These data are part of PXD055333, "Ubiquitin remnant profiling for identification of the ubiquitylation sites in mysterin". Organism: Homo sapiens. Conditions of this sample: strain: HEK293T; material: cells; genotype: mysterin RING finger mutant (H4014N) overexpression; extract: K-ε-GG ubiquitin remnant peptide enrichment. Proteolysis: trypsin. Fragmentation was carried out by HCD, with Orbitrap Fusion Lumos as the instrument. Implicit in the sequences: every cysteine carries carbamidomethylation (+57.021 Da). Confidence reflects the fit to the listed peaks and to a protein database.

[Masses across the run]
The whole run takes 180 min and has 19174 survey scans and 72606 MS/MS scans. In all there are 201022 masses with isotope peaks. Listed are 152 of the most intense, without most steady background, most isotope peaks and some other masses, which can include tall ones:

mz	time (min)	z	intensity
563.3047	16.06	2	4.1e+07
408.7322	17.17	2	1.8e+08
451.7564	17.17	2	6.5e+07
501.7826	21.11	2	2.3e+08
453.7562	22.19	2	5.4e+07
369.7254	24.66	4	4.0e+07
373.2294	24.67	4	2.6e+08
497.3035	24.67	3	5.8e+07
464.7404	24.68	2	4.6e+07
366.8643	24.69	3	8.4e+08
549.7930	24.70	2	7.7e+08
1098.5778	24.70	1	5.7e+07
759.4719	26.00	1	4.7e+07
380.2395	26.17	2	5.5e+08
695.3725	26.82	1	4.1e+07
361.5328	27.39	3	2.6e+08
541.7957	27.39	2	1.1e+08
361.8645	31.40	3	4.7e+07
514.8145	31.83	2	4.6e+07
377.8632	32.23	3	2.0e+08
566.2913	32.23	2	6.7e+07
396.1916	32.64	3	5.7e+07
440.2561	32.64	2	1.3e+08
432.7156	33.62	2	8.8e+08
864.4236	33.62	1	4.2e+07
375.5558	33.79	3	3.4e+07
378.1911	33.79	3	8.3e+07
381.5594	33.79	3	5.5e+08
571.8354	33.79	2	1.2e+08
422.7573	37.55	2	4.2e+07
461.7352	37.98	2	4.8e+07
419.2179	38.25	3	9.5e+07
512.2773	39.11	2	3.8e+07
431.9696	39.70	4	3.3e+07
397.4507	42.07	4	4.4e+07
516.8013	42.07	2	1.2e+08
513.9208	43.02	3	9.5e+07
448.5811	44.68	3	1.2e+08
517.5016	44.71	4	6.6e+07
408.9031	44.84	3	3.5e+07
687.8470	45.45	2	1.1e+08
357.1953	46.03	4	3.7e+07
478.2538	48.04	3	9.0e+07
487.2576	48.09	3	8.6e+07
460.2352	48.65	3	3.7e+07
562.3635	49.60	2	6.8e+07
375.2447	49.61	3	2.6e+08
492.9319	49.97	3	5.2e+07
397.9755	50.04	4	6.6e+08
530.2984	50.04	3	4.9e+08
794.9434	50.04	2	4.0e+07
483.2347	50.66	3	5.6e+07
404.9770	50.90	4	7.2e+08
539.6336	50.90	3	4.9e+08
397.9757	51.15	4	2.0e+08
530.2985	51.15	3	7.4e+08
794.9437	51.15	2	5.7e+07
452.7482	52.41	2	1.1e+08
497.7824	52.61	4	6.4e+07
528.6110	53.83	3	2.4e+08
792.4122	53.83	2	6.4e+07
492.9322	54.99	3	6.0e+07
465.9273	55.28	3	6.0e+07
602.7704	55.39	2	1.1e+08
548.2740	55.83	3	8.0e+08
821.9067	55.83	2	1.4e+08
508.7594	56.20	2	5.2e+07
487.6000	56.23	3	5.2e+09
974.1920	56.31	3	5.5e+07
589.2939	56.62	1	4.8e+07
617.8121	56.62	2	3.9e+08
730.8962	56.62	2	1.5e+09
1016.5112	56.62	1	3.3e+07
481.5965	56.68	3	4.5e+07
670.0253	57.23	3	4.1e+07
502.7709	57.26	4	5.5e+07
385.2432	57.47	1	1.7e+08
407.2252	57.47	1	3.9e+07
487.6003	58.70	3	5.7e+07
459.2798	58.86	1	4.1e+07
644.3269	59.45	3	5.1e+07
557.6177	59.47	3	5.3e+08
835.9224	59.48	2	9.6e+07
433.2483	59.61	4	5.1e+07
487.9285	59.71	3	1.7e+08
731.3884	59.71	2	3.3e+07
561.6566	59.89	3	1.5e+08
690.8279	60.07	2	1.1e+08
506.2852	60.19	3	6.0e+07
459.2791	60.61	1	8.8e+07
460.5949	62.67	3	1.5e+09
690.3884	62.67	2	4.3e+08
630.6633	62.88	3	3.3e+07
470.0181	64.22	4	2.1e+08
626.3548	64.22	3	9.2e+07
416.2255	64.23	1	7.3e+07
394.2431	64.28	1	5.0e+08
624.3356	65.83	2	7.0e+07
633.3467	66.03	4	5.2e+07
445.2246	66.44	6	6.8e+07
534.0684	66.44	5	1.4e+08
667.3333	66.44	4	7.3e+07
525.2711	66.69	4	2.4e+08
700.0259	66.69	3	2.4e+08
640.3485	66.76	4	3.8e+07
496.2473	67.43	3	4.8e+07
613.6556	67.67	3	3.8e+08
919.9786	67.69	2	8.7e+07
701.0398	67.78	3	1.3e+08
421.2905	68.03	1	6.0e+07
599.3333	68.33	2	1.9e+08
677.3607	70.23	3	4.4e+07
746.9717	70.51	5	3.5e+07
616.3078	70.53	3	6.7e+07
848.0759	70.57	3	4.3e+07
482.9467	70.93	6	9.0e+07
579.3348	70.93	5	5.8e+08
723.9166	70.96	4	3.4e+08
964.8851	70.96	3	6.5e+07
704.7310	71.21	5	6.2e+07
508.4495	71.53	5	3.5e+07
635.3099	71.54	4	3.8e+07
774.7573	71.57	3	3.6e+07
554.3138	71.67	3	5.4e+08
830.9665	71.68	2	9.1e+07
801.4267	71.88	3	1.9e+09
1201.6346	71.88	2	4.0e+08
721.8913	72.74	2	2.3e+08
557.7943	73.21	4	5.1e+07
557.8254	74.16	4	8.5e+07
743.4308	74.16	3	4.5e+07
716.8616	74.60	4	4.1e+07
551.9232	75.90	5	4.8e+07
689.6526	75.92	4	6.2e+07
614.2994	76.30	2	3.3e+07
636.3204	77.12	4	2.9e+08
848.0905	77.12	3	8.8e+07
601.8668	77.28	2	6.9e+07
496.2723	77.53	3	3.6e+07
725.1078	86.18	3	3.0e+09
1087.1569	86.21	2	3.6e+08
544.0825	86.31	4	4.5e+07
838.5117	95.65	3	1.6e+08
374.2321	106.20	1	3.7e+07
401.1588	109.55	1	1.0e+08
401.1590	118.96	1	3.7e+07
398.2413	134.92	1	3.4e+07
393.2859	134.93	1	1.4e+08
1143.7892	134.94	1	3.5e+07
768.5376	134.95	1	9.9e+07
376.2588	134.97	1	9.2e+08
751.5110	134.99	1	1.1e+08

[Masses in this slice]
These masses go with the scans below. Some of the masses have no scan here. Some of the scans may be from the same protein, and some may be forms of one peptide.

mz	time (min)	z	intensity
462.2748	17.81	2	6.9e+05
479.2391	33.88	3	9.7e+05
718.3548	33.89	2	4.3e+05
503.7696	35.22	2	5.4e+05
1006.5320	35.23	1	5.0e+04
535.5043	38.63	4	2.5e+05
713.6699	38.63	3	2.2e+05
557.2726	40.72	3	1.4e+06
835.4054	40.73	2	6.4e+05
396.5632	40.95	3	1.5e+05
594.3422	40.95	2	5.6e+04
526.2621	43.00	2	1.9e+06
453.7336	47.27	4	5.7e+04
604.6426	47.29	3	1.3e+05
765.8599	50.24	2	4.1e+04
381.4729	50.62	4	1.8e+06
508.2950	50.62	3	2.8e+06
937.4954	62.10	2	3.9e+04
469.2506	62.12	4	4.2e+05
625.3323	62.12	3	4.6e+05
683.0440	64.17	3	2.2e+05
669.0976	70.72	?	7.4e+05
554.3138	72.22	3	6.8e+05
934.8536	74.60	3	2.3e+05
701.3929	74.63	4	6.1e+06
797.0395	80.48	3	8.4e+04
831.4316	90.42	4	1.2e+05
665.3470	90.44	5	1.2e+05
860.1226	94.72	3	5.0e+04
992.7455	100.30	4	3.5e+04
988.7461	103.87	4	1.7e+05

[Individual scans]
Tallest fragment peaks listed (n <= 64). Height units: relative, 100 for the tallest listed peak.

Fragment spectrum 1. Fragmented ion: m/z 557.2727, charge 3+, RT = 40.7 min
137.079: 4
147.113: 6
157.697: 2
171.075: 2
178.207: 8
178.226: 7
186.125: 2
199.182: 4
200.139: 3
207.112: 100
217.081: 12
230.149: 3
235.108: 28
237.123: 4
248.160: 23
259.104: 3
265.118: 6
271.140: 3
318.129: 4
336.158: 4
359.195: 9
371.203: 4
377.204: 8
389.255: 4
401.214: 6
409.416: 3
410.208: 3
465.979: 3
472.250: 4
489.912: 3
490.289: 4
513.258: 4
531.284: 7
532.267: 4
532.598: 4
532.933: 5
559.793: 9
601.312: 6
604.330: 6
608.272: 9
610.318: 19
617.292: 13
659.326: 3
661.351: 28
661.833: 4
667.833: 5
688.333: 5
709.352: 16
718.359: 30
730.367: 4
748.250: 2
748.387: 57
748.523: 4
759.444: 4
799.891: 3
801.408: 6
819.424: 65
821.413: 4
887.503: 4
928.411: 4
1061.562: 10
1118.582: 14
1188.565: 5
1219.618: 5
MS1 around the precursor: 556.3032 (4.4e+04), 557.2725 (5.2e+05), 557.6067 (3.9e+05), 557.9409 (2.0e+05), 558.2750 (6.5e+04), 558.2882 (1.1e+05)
Peak identities: 147.113 -> y1, 248.160 -> y2, 377.204 -> y3, 490.289 -> y4, 604.330 -> y5, 661.351 -> y6, 748.387 -> y7, 819.424 -> y8, 410.208 -> y8++, 1061.562 -> y9, 531.284 -> y9++, 1118.582 -> y10, 559.793 -> y10++, 1219.618 -> y11, 610.318 -> y11++, 667.833 -> y12++, 718.359 -> y13++, 799.891 -> y14++, 235.108 -> b2, 336.158 -> b3, 230.149 -> y2-H2O, 359.195 -> y3-H2O, 730.367 -> y7-H2O, 801.408 -> y8-H2O, 401.214 -> y8-H2O++, 601.312 -> y11-H2O++, 659.326 -> y12-NH3++, 709.352 -> y13-H2O++, 207.112 -> a2, 217.081 -> int TD, 237.123 -> int YT-CO, 259.104 -> int SGN, 265.118 -> int YT, 318.129 -> int TDT, 371.203 -> int GK(+114.04)A, 472.250 -> int TGK(+114.04)A
Plausible peptides:
- AYTDTGK(+114.04)ASGNLETK, near certain
Source protein: Non-selective voltage-gated ion channel VDAC3 (VDAC3, Q9Y277)

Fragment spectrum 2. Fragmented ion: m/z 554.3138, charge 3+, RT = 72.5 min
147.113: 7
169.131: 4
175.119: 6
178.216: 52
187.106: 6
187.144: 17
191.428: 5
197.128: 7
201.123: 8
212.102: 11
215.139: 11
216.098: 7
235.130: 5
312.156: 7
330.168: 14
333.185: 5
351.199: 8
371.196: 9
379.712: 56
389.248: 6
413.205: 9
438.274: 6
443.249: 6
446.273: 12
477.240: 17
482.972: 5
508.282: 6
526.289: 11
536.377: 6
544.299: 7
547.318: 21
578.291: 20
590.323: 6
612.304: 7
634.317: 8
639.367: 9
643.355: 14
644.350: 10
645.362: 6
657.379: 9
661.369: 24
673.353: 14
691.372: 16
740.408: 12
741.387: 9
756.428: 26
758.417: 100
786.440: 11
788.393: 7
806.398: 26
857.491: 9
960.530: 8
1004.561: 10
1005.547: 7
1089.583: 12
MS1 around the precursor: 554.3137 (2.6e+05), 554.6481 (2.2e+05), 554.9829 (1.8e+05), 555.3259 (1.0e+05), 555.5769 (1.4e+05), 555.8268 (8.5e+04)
Peak identities: 147.113 -> y1, 389.248 -> y2, 446.273 -> y3, 547.318 -> y4, 661.369 -> y5, 758.417 -> y6, 379.712 -> y6++, 857.491 -> y7, 1004.561 -> y8, 215.139 -> b2, 443.249 -> b4, 544.299 -> b5, 657.379 -> b6, 643.355 -> y5-H2O, 740.408 -> y6-H2O, 741.387 -> y6-NH3, 371.196 -> y6-NH3++, 197.128 -> b2-H2O, 526.289 -> b5-H2O, 639.367 -> b6-H2O, 786.440 -> b7-H2O, 187.144 -> a2, 212.102 -> int PN, 216.098 -> int NT, 312.156 -> int TLD-H2O, 330.168 -> int TLD
Plausible peptides:
- LTLDTIFVPNTGK(+114.04)K, near certain
Source protein: Non-selective voltage-gated ion channel VDAC3 (VDAC3, Q9Y277)

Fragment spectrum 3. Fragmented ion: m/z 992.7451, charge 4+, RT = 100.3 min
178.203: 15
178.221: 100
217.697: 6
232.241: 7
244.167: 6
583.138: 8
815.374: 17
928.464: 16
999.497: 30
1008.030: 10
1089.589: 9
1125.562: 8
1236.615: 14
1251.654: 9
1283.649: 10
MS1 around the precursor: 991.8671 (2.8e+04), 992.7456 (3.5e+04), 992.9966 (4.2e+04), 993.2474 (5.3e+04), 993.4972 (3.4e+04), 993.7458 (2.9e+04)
Peak identities: 244.167 -> y2, 815.374 -> y6, 928.464 -> y7, 999.497 -> y8, 1283.649 -> y11
Plausible peptides:
- AGQEM(+15.99)SLAALK(+114.04)QHDPYITSIADLTGQVALYTFCPK, toss-up
Source protein: mRNA-decapping enzyme 1A (DCP1A, Q9NPI6), if the peptide is right

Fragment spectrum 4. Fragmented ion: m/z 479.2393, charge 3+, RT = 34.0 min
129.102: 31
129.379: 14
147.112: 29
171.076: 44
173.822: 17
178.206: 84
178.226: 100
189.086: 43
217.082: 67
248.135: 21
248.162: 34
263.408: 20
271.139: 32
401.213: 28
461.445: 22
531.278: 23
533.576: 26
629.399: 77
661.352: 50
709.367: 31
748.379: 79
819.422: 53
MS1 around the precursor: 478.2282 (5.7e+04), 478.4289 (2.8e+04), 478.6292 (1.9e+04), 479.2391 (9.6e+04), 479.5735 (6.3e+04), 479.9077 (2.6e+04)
Relative to scan 1, this peptide measures about 234.10 Da lighter. Shared peaks include that scan's y1, y2, y6, y7, y8 and y9++.
Peak identities: 147.112 -> y1, 248.162 -> y2, 661.352 -> y6, 748.379 -> y7, 819.422 -> y8, 531.278 -> y9++, 217.082 -> b2, 129.102 -> y1-H2O, 401.213 -> y8-H2O++, 189.086 -> a2
Plausible peptides:
- TDTGK(+114.04)ASGNLETK, near certain
Source protein: Non-selective voltage-gated ion channel VDAC3 (VDAC3, Q9Y277)

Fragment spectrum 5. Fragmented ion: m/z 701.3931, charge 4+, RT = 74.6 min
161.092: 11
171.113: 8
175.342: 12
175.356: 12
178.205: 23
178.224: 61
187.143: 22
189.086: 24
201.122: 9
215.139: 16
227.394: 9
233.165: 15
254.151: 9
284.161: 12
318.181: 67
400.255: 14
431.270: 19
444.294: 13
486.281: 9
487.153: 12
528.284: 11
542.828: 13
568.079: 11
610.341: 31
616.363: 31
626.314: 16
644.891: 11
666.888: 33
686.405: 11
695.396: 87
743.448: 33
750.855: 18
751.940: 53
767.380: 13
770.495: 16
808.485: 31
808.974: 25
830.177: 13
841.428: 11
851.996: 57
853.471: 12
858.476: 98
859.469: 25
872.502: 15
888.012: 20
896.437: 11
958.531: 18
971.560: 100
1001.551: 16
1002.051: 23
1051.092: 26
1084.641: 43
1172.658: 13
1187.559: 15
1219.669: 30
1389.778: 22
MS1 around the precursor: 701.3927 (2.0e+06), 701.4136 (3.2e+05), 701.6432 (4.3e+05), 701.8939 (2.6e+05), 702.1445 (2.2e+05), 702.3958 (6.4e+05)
Peak identities: 400.255 -> y4, 770.495 -> y7, 1219.669 -> y11, 610.341 -> y11++, 666.888 -> y12++, 1389.778 -> y13, 695.396 -> y13++, 751.940 -> y14++, 808.485 -> y15++, 851.996 -> y16++, 1001.551 -> y19++, 1051.092 -> y20++, 189.086 -> b2, 284.161 -> b3-H2O, 161.092 -> a2, 254.151 -> int PGV, 1002.051 -> y19++ iso1
Plausible peptides:
- TSLSAK(+114.04)VNNASLIGLGYTQTLRPGVK, very likely
Source protein: Non-selective voltage-gated ion channel VDAC3 (VDAC3, Q9Y277)

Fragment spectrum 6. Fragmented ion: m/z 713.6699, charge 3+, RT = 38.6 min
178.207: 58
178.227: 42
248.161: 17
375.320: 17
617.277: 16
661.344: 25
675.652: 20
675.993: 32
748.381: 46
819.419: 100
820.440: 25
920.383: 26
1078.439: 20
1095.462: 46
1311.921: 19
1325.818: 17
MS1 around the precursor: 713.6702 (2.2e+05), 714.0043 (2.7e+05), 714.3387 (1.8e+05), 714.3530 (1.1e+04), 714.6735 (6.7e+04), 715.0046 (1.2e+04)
Relative to scan 1, this peptide measures about 469.19 Da heavier. The peaks in common include that scan's y2, y6, y7 and y8.
Peak identities: 248.161 -> y2, 661.344 -> y6, 748.381 -> y7, 819.419 -> y8, 920.383 -> b9, 1078.439 -> b11
Plausible peptides:
- STSGHAYTDTGK(+114.04)ASGNLETK, very likely
Source protein: Non-selective voltage-gated ion channel VDAC3 (VDAC3, Q9Y277)

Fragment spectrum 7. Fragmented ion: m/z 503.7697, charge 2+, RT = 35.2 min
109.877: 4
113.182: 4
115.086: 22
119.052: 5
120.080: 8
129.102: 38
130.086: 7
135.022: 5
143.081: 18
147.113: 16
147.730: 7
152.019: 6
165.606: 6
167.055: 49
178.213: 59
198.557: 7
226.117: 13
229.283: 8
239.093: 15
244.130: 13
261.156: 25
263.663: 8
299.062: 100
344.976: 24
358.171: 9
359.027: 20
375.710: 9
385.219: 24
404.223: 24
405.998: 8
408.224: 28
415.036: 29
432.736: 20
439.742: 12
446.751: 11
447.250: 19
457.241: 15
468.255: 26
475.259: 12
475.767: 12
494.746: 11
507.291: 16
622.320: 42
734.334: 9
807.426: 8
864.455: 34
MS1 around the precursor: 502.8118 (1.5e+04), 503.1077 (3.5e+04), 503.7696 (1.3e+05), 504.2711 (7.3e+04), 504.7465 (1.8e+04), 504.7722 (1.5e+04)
Peak identities: 147.113 -> y1, 261.156 -> y2, 408.224 -> y3, 507.291 -> y4, 622.320 -> y5, 864.455 -> y6, 432.736 -> y6++, 468.255 -> y7++, 143.081 -> b2, 385.219 -> b3, 129.102 -> y1-H2O, 130.086 -> y1-NH3, 244.130 -> y2-NH3, 115.086 -> a2, 457.241 -> int K(+114.04)DV, 120.080 -> immonium F
Plausible peptides:
- AAK(+114.04)DVFNK, near certain
Source protein: Non-selective voltage-gated ion channel VDAC3 (VDAC3, Q9Y277)

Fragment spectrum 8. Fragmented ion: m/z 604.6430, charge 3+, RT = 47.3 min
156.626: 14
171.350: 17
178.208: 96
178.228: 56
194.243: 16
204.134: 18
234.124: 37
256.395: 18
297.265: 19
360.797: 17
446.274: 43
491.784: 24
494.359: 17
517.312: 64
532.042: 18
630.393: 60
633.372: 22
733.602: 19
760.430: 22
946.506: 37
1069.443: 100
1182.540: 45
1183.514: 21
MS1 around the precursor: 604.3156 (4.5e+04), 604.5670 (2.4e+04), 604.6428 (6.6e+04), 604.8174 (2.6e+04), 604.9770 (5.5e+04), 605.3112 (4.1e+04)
Peak identities: 204.134 -> y2, 446.274 -> y3, 517.312 -> y4, 630.393 -> y5, 1069.443 -> b10, 1182.540 -> b11
Plausible peptides:
- TAVEHATDEDILAK(+114.04)GK, very likely
Source protein: a variant or close relative of Lipopolysaccharide-responsive and beige-like anchor protein (LRBA, P50851)

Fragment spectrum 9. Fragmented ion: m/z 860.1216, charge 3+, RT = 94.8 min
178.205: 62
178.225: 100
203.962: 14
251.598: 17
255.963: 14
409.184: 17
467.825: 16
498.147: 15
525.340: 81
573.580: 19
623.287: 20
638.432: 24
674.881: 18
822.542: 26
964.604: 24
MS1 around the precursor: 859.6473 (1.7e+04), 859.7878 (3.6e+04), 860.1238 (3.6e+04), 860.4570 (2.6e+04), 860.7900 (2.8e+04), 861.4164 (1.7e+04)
Peak identities: 525.340 -> y5, 638.432 -> y6, 822.542 -> y8, 964.604 -> y10, 409.184 -> int FFN
Plausible peptides:
- YGPDAFFNFPGK(+114.04)SAAAIALPPIAK as its M+1 isotope, toss-up
Source protein: Lipopolysaccharide-responsive and beige-like anchor protein (LRBA, P50851), if the peptide is right

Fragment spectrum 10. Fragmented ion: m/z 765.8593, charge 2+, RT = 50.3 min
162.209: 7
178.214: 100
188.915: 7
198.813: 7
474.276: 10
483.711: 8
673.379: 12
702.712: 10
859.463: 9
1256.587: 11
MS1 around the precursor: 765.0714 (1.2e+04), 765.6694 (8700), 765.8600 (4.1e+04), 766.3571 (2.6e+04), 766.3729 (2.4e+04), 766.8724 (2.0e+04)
Peak identities: 474.276 -> y3, 673.379 -> y5, 859.463 -> y6
Plausible peptides:
- (-17.03)-QVADQM(+15.99)WQAGK(+114.04)R, very likely
Source protein: Protein YIPF3 (YIPF3, Q9GZM5)

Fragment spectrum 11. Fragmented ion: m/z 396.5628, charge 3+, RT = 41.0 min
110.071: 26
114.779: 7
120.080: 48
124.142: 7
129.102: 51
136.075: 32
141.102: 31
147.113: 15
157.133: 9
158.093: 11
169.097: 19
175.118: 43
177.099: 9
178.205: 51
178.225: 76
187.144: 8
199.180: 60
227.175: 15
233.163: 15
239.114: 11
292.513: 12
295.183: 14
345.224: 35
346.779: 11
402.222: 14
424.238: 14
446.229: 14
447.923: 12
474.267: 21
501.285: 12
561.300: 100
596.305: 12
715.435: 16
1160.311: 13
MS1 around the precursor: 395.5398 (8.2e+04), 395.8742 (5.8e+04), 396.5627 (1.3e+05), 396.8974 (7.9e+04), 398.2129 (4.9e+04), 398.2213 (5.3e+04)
Peak identities: 175.118 -> y1, 345.224 -> y3, 474.267 -> y4, 561.300 -> y5, 402.222 -> y6++, 227.175 -> b2, 158.093 -> y1-NH3, 199.180 -> a2
Plausible peptides:
- LLASK(+114.04)SEGIR, near certain
Source protein: Lipopolysaccharide-responsive and beige-like anchor protein (LRBA, P50851)

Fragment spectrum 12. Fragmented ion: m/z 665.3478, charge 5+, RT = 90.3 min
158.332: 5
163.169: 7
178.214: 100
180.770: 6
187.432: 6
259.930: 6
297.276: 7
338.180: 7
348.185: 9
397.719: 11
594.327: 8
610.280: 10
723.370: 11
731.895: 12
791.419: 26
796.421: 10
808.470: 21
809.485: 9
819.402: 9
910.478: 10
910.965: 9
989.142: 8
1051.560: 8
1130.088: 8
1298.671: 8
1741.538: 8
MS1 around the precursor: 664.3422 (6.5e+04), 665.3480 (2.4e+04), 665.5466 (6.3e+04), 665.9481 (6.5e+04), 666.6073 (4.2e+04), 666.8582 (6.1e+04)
Peak identities: 338.180 -> y2, 808.470 -> y6, 594.327 -> y9++, 731.895 -> y11++, 796.421 -> y12++, 910.478 -> y14++, 791.419 -> y18+++, 610.280 -> b5, 723.370 -> b6, 1298.671 -> y10-NH3
Plausible peptides:
- LNMHNLVEPVNK(+114.04)DLEFQLHEPFLLYR, very likely
Source protein: mRNA-decapping enzyme 1A (DCP1A, Q9NPI6)

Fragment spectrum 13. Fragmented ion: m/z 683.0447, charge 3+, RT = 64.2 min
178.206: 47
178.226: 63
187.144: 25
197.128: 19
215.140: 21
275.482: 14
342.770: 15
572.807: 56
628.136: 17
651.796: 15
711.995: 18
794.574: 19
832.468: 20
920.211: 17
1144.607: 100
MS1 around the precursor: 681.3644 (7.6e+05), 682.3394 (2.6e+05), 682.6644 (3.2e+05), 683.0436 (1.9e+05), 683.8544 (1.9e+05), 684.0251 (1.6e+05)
Peak identities: 832.468 -> y6, 1144.607 -> y9, 572.807 -> y9++, 215.140 -> b2, 197.128 -> b2-H2O, 187.144 -> a2
Plausible peptides:
- LTLDTIFVPNTGK(+114.04)K(+114.04)SGK, long shot
Source protein: Non-selective voltage-gated ion channel VDAC3 (VDAC3, Q9Y277), if the peptide is right

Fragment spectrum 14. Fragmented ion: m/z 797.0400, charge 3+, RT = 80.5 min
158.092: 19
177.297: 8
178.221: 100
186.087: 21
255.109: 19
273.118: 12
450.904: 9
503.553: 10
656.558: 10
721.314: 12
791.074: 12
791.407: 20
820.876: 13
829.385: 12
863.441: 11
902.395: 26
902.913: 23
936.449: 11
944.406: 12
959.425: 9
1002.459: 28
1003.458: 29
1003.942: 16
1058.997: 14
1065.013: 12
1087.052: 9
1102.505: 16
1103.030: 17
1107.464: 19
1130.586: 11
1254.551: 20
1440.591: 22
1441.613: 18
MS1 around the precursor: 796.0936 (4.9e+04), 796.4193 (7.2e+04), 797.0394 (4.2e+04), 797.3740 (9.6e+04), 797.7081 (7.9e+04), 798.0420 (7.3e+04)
Peak identities: 829.385 -> y6, 944.406 -> y7, 1107.464 -> y8, 1254.551 -> y9, 1440.591 -> y10, 820.876 -> y12++, 902.395 -> y13++, 1002.459 -> y15++, 1058.997 -> y16++, 1102.505 -> y17++, 186.087 -> b2, 273.118 -> b3, 255.109 -> b3-H2O, 158.092 -> a2
Plausible peptides:
- NASLSIYSIWFYDKNDCHR, near certain
Source protein: mRNA-decapping enzyme 1A (DCP1A, Q9NPI6)

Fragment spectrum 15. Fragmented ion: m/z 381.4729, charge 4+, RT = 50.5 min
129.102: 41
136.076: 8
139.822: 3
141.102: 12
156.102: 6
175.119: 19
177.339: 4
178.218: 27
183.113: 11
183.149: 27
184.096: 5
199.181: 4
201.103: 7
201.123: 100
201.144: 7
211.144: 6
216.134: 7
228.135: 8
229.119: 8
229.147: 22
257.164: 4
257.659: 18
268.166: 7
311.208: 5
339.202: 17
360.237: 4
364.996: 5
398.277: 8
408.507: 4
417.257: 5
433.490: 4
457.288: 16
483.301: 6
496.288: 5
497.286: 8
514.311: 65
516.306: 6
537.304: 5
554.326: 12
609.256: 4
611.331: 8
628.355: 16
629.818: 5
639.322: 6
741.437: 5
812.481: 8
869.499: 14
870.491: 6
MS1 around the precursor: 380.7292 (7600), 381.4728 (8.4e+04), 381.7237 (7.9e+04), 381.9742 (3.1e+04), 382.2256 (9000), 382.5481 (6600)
Peak identities: 175.119 -> y1, 417.257 -> y2, 514.311 -> y3, 257.659 -> y3++, 628.355 -> y4, 741.437 -> y5, 812.481 -> y6, 869.499 -> y7, 229.119 -> b2, 497.286 -> y3-NH3, 611.331 -> y4-NH3, 496.288 -> b10-H2O++, 201.123 -> a2, 183.149 -> int PI-CO, 211.144 -> int PI, 216.134 -> int SK, 228.135 -> int LN, 268.166 -> int PIG, 339.202 -> int PIGA
Plausible peptides:
- DLSKPIGALNPK(+114.04)R, near certain
Source protein: Lipopolysaccharide-responsive and beige-like anchor protein (LRBA, P50851) (or a close relative)

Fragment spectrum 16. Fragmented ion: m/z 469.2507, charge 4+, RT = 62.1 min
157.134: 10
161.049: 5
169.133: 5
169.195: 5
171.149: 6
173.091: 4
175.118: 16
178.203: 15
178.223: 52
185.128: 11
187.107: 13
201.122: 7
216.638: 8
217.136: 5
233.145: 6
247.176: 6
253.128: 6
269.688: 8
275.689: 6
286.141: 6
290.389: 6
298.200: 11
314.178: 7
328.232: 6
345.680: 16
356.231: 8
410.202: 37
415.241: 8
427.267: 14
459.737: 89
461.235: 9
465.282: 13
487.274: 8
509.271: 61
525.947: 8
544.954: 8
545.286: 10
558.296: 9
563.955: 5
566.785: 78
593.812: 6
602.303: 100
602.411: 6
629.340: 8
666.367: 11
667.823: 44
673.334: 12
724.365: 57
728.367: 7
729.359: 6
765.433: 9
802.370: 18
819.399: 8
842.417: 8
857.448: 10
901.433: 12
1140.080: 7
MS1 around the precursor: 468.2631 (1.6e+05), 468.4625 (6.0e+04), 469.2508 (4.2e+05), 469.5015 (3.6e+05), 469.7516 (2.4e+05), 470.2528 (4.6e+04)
Peak identities: 175.118 -> y1, 216.638 -> y3++, 345.680 -> y5++, 819.399 -> y6, 410.202 -> y6++, 459.737 -> y7++, 509.271 -> y8++, 566.785 -> y9++, 602.303 -> y10++, 667.823 -> y11++, 724.365 -> y12++, 563.955 -> y13+++, 185.128 -> b2, 427.267 -> b3, 415.241 -> y3-NH3, 673.334 -> y5-NH3, 802.370 -> y6-NH3, 901.433 -> y7-NH3, 157.134 -> a2, 286.141 -> int ADV, 328.232 -> int K(+114.04)L-CO, 356.231 -> int K(+114.04)L, 487.274 -> int K(+114.04)LM
Plausible peptides:
- IAK(+114.04)LMADVVEEETRR, near certain
Source protein: mRNA-decapping enzyme 1A (DCP1A, Q9NPI6)

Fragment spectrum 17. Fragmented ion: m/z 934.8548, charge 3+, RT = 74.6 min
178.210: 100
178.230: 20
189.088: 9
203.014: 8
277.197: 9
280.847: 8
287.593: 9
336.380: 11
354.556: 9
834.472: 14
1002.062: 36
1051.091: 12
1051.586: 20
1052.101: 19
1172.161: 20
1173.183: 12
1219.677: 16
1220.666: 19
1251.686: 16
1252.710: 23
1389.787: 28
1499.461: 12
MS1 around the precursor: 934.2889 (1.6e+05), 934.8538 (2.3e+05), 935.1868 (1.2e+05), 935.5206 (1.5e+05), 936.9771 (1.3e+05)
Same neutral mass as scan 5, in a different charge state and at about the same time. The peaks in common include scan 5's b2, y11, y13 and y20++.
Peak identities: 1219.677 -> y11, 1389.787 -> y13, 1051.091 -> y20++, 1172.161 -> y21++, 189.088 -> b2, 1051.586 -> y20++ iso1
Plausible peptides:
- TSLSAK(+114.04)VNNASLIGLGYTQTLRPGVK, toss-up
Source protein: Non-selective voltage-gated ion channel VDAC3 (VDAC3, Q9Y277), if the peptide is right

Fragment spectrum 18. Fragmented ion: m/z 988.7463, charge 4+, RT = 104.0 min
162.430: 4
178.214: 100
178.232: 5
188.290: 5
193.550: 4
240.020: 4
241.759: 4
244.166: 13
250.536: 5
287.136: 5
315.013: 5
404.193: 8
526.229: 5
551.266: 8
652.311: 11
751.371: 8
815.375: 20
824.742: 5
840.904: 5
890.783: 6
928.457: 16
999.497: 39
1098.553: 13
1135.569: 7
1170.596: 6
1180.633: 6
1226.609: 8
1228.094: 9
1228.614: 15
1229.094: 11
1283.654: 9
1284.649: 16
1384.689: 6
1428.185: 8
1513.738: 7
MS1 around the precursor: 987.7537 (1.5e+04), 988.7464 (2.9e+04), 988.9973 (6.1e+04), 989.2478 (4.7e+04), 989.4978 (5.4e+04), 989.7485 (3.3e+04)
Peak identities: 244.166 -> y2, 404.193 -> y3, 551.266 -> y4, 652.311 -> y5, 815.375 -> y6, 928.457 -> y7, 999.497 -> y8, 1098.553 -> y9, 1226.609 -> y10, 1283.654 -> y11, 1384.689 -> y12, 1170.596 -> b21++, 1228.094 -> b22++, 1284.649 -> b23++, 1228.614 -> y22-NH3++, 287.136 -> int TGQ
Plausible peptides:
- AGQEMSLAALK(+114.04)QHDPYITSIADLTGQVALYTFCPK, very likely
Source protein: mRNA-decapping enzyme 1A (DCP1A, Q9NPI6)

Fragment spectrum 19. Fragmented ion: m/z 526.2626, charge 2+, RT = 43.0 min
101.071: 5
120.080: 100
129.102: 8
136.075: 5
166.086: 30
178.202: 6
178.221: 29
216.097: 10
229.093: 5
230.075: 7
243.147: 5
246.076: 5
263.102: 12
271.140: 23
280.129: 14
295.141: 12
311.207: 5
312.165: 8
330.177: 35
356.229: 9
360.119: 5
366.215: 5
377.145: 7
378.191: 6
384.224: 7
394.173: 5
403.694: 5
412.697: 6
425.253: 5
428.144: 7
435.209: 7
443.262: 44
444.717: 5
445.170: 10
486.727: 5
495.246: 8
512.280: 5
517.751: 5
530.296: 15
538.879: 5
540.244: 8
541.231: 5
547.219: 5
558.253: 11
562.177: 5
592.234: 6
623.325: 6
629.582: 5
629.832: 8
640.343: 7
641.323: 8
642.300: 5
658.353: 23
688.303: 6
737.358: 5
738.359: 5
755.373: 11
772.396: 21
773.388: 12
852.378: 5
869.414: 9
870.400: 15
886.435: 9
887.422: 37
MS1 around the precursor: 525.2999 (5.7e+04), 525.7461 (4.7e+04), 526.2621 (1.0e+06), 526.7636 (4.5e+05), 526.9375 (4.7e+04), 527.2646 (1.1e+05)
Peak identities: 166.086 -> y1, 280.129 -> y2, 394.173 -> y3, 330.177 -> b2, 443.262 -> b3, 530.296 -> b4, 658.353 -> b5, 772.396 -> b6, 886.435 -> b7, 263.102 -> y2-NH3, 377.145 -> y3-NH3, 592.234 -> y5-NH3, 312.165 -> b2-H2O, 425.253 -> b3-H2O, 512.280 -> b4-H2O, 640.343 -> b5-H2O, 641.323 -> b5-NH3, 755.373 -> b6-NH3, 378.191 -> b6-NH3++, 869.414 -> b7-NH3, 435.209 -> b7-NH3++, 517.751 -> parent-NH3++, 216.097 -> int SQ, 229.093 -> int NN, 356.229 -> int K(+114.04)L, 101.071 -> immonium Q, 120.080 -> immonium F
Plausible peptides:
- SK(+114.04)LSQNNF, near certain
Source protein: Non-selective voltage-gated ion channel VDAC3 (VDAC3, Q9Y277)

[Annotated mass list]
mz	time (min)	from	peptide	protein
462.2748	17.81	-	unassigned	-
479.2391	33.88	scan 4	TDTGK(+114.04)ASGNLETK	VDAC3
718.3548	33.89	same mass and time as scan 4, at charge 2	TDTGK(+114.04)ASGNLETK	VDAC3
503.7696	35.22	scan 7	AAK(+114.04)DVFNK	VDAC3
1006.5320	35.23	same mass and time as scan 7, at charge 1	AAK(+114.04)DVFNK	VDAC3
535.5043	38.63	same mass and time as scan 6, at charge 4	STSGHAYTDTGK(+114.04)ASGNLETK	VDAC3
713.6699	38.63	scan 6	STSGHAYTDTGK(+114.04)ASGNLETK	VDAC3
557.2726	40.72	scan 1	AYTDTGK(+114.04)ASGNLETK	VDAC3
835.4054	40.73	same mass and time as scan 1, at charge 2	AYTDTGK(+114.04)ASGNLETK	VDAC3
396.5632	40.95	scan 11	LLASK(+114.04)SEGIR	LRBA
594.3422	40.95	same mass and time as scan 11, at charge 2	LLASK(+114.04)SEGIR	LRBA
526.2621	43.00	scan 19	SK(+114.04)LSQNNF	VDAC3
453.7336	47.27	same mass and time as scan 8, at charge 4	TAVEHATDEDILAK(+114.04)GK	a variant or close relative of LRBA
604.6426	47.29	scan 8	TAVEHATDEDILAK(+114.04)GK	a variant or close relative of LRBA
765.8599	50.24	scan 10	(-17.03)-QVADQM(+15.99)WQAGK(+114.04)R	YIPF3
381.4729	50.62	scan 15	DLSKPIGALNPK(+114.04)R	LRBA (or a close relative)
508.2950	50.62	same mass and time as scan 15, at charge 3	DLSKPIGALNPK(+114.04)R	LRBA (or a close relative)
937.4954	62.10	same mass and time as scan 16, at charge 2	IAK(+114.04)LMADVVEEETRR	DCP1A
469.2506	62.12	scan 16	IAK(+114.04)LMADVVEEETRR	DCP1A
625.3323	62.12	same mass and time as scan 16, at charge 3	IAK(+114.04)LMADVVEEETRR	DCP1A
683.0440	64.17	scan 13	LTLDTIFVPNTGK(+114.04)K(+114.04)SGK (only a guess)	VDAC3, if the peptide is right
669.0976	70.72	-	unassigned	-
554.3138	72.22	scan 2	LTLDTIFVPNTGK(+114.04)K	VDAC3
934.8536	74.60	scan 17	TSLSAK(+114.04)VNNASLIGLGYTQTLRPGVK (uncertain)	VDAC3, if the peptide is right
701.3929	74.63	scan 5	TSLSAK(+114.04)VNNASLIGLGYTQTLRPGVK	VDAC3
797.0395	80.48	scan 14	NASLSIYSIWFYDKNDCHR	DCP1A
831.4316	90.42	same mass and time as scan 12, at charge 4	LNMHNLVEPVNK(+114.04)DLEFQLHEPFLLYR	DCP1A
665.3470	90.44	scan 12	LNMHNLVEPVNK(+114.04)DLEFQLHEPFLLYR	DCP1A
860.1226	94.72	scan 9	YGPDAFFNFPGK(+114.04)SAAAIALPPIAK as its M+1 isotope (uncertain)	LRBA, if the peptide is right
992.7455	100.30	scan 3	AGQEM(+15.99)SLAALK(+114.04)QHDPYITSIADLTGQVALYTFCPK (uncertain)	DCP1A, if the peptide is right
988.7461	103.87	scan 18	AGQEMSLAALK(+114.04)QHDPYITSIADLTGQVALYTFCPK	DCP1A

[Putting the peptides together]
- Scans 1, 2, 4, 5, 6, 7 and 19: 7 peptides of Non-selective voltage-gated ion channel VDAC3 (VDAC3, Q9Y277). These scans cover residues 13-20, 42-61, 97-110, 162-169 and 231-256 of its 283 residues. Scans 13 and 17 may belong here too.
- Scans 8, 11 and 15: 3 peptides of Lipopolysaccharide-responsive and beige-like anchor protein (LRBA, P50851) or of its close relatives. Scan 9 may belong here too.
- Scans 12, 14, 16 and 18: 4 peptides of mRNA-decapping enzyme 1A (DCP1A, Q9NPI6). These scans cover residues 7-41 and 73-132 of its 582 residues. Scan 3 may belong here too.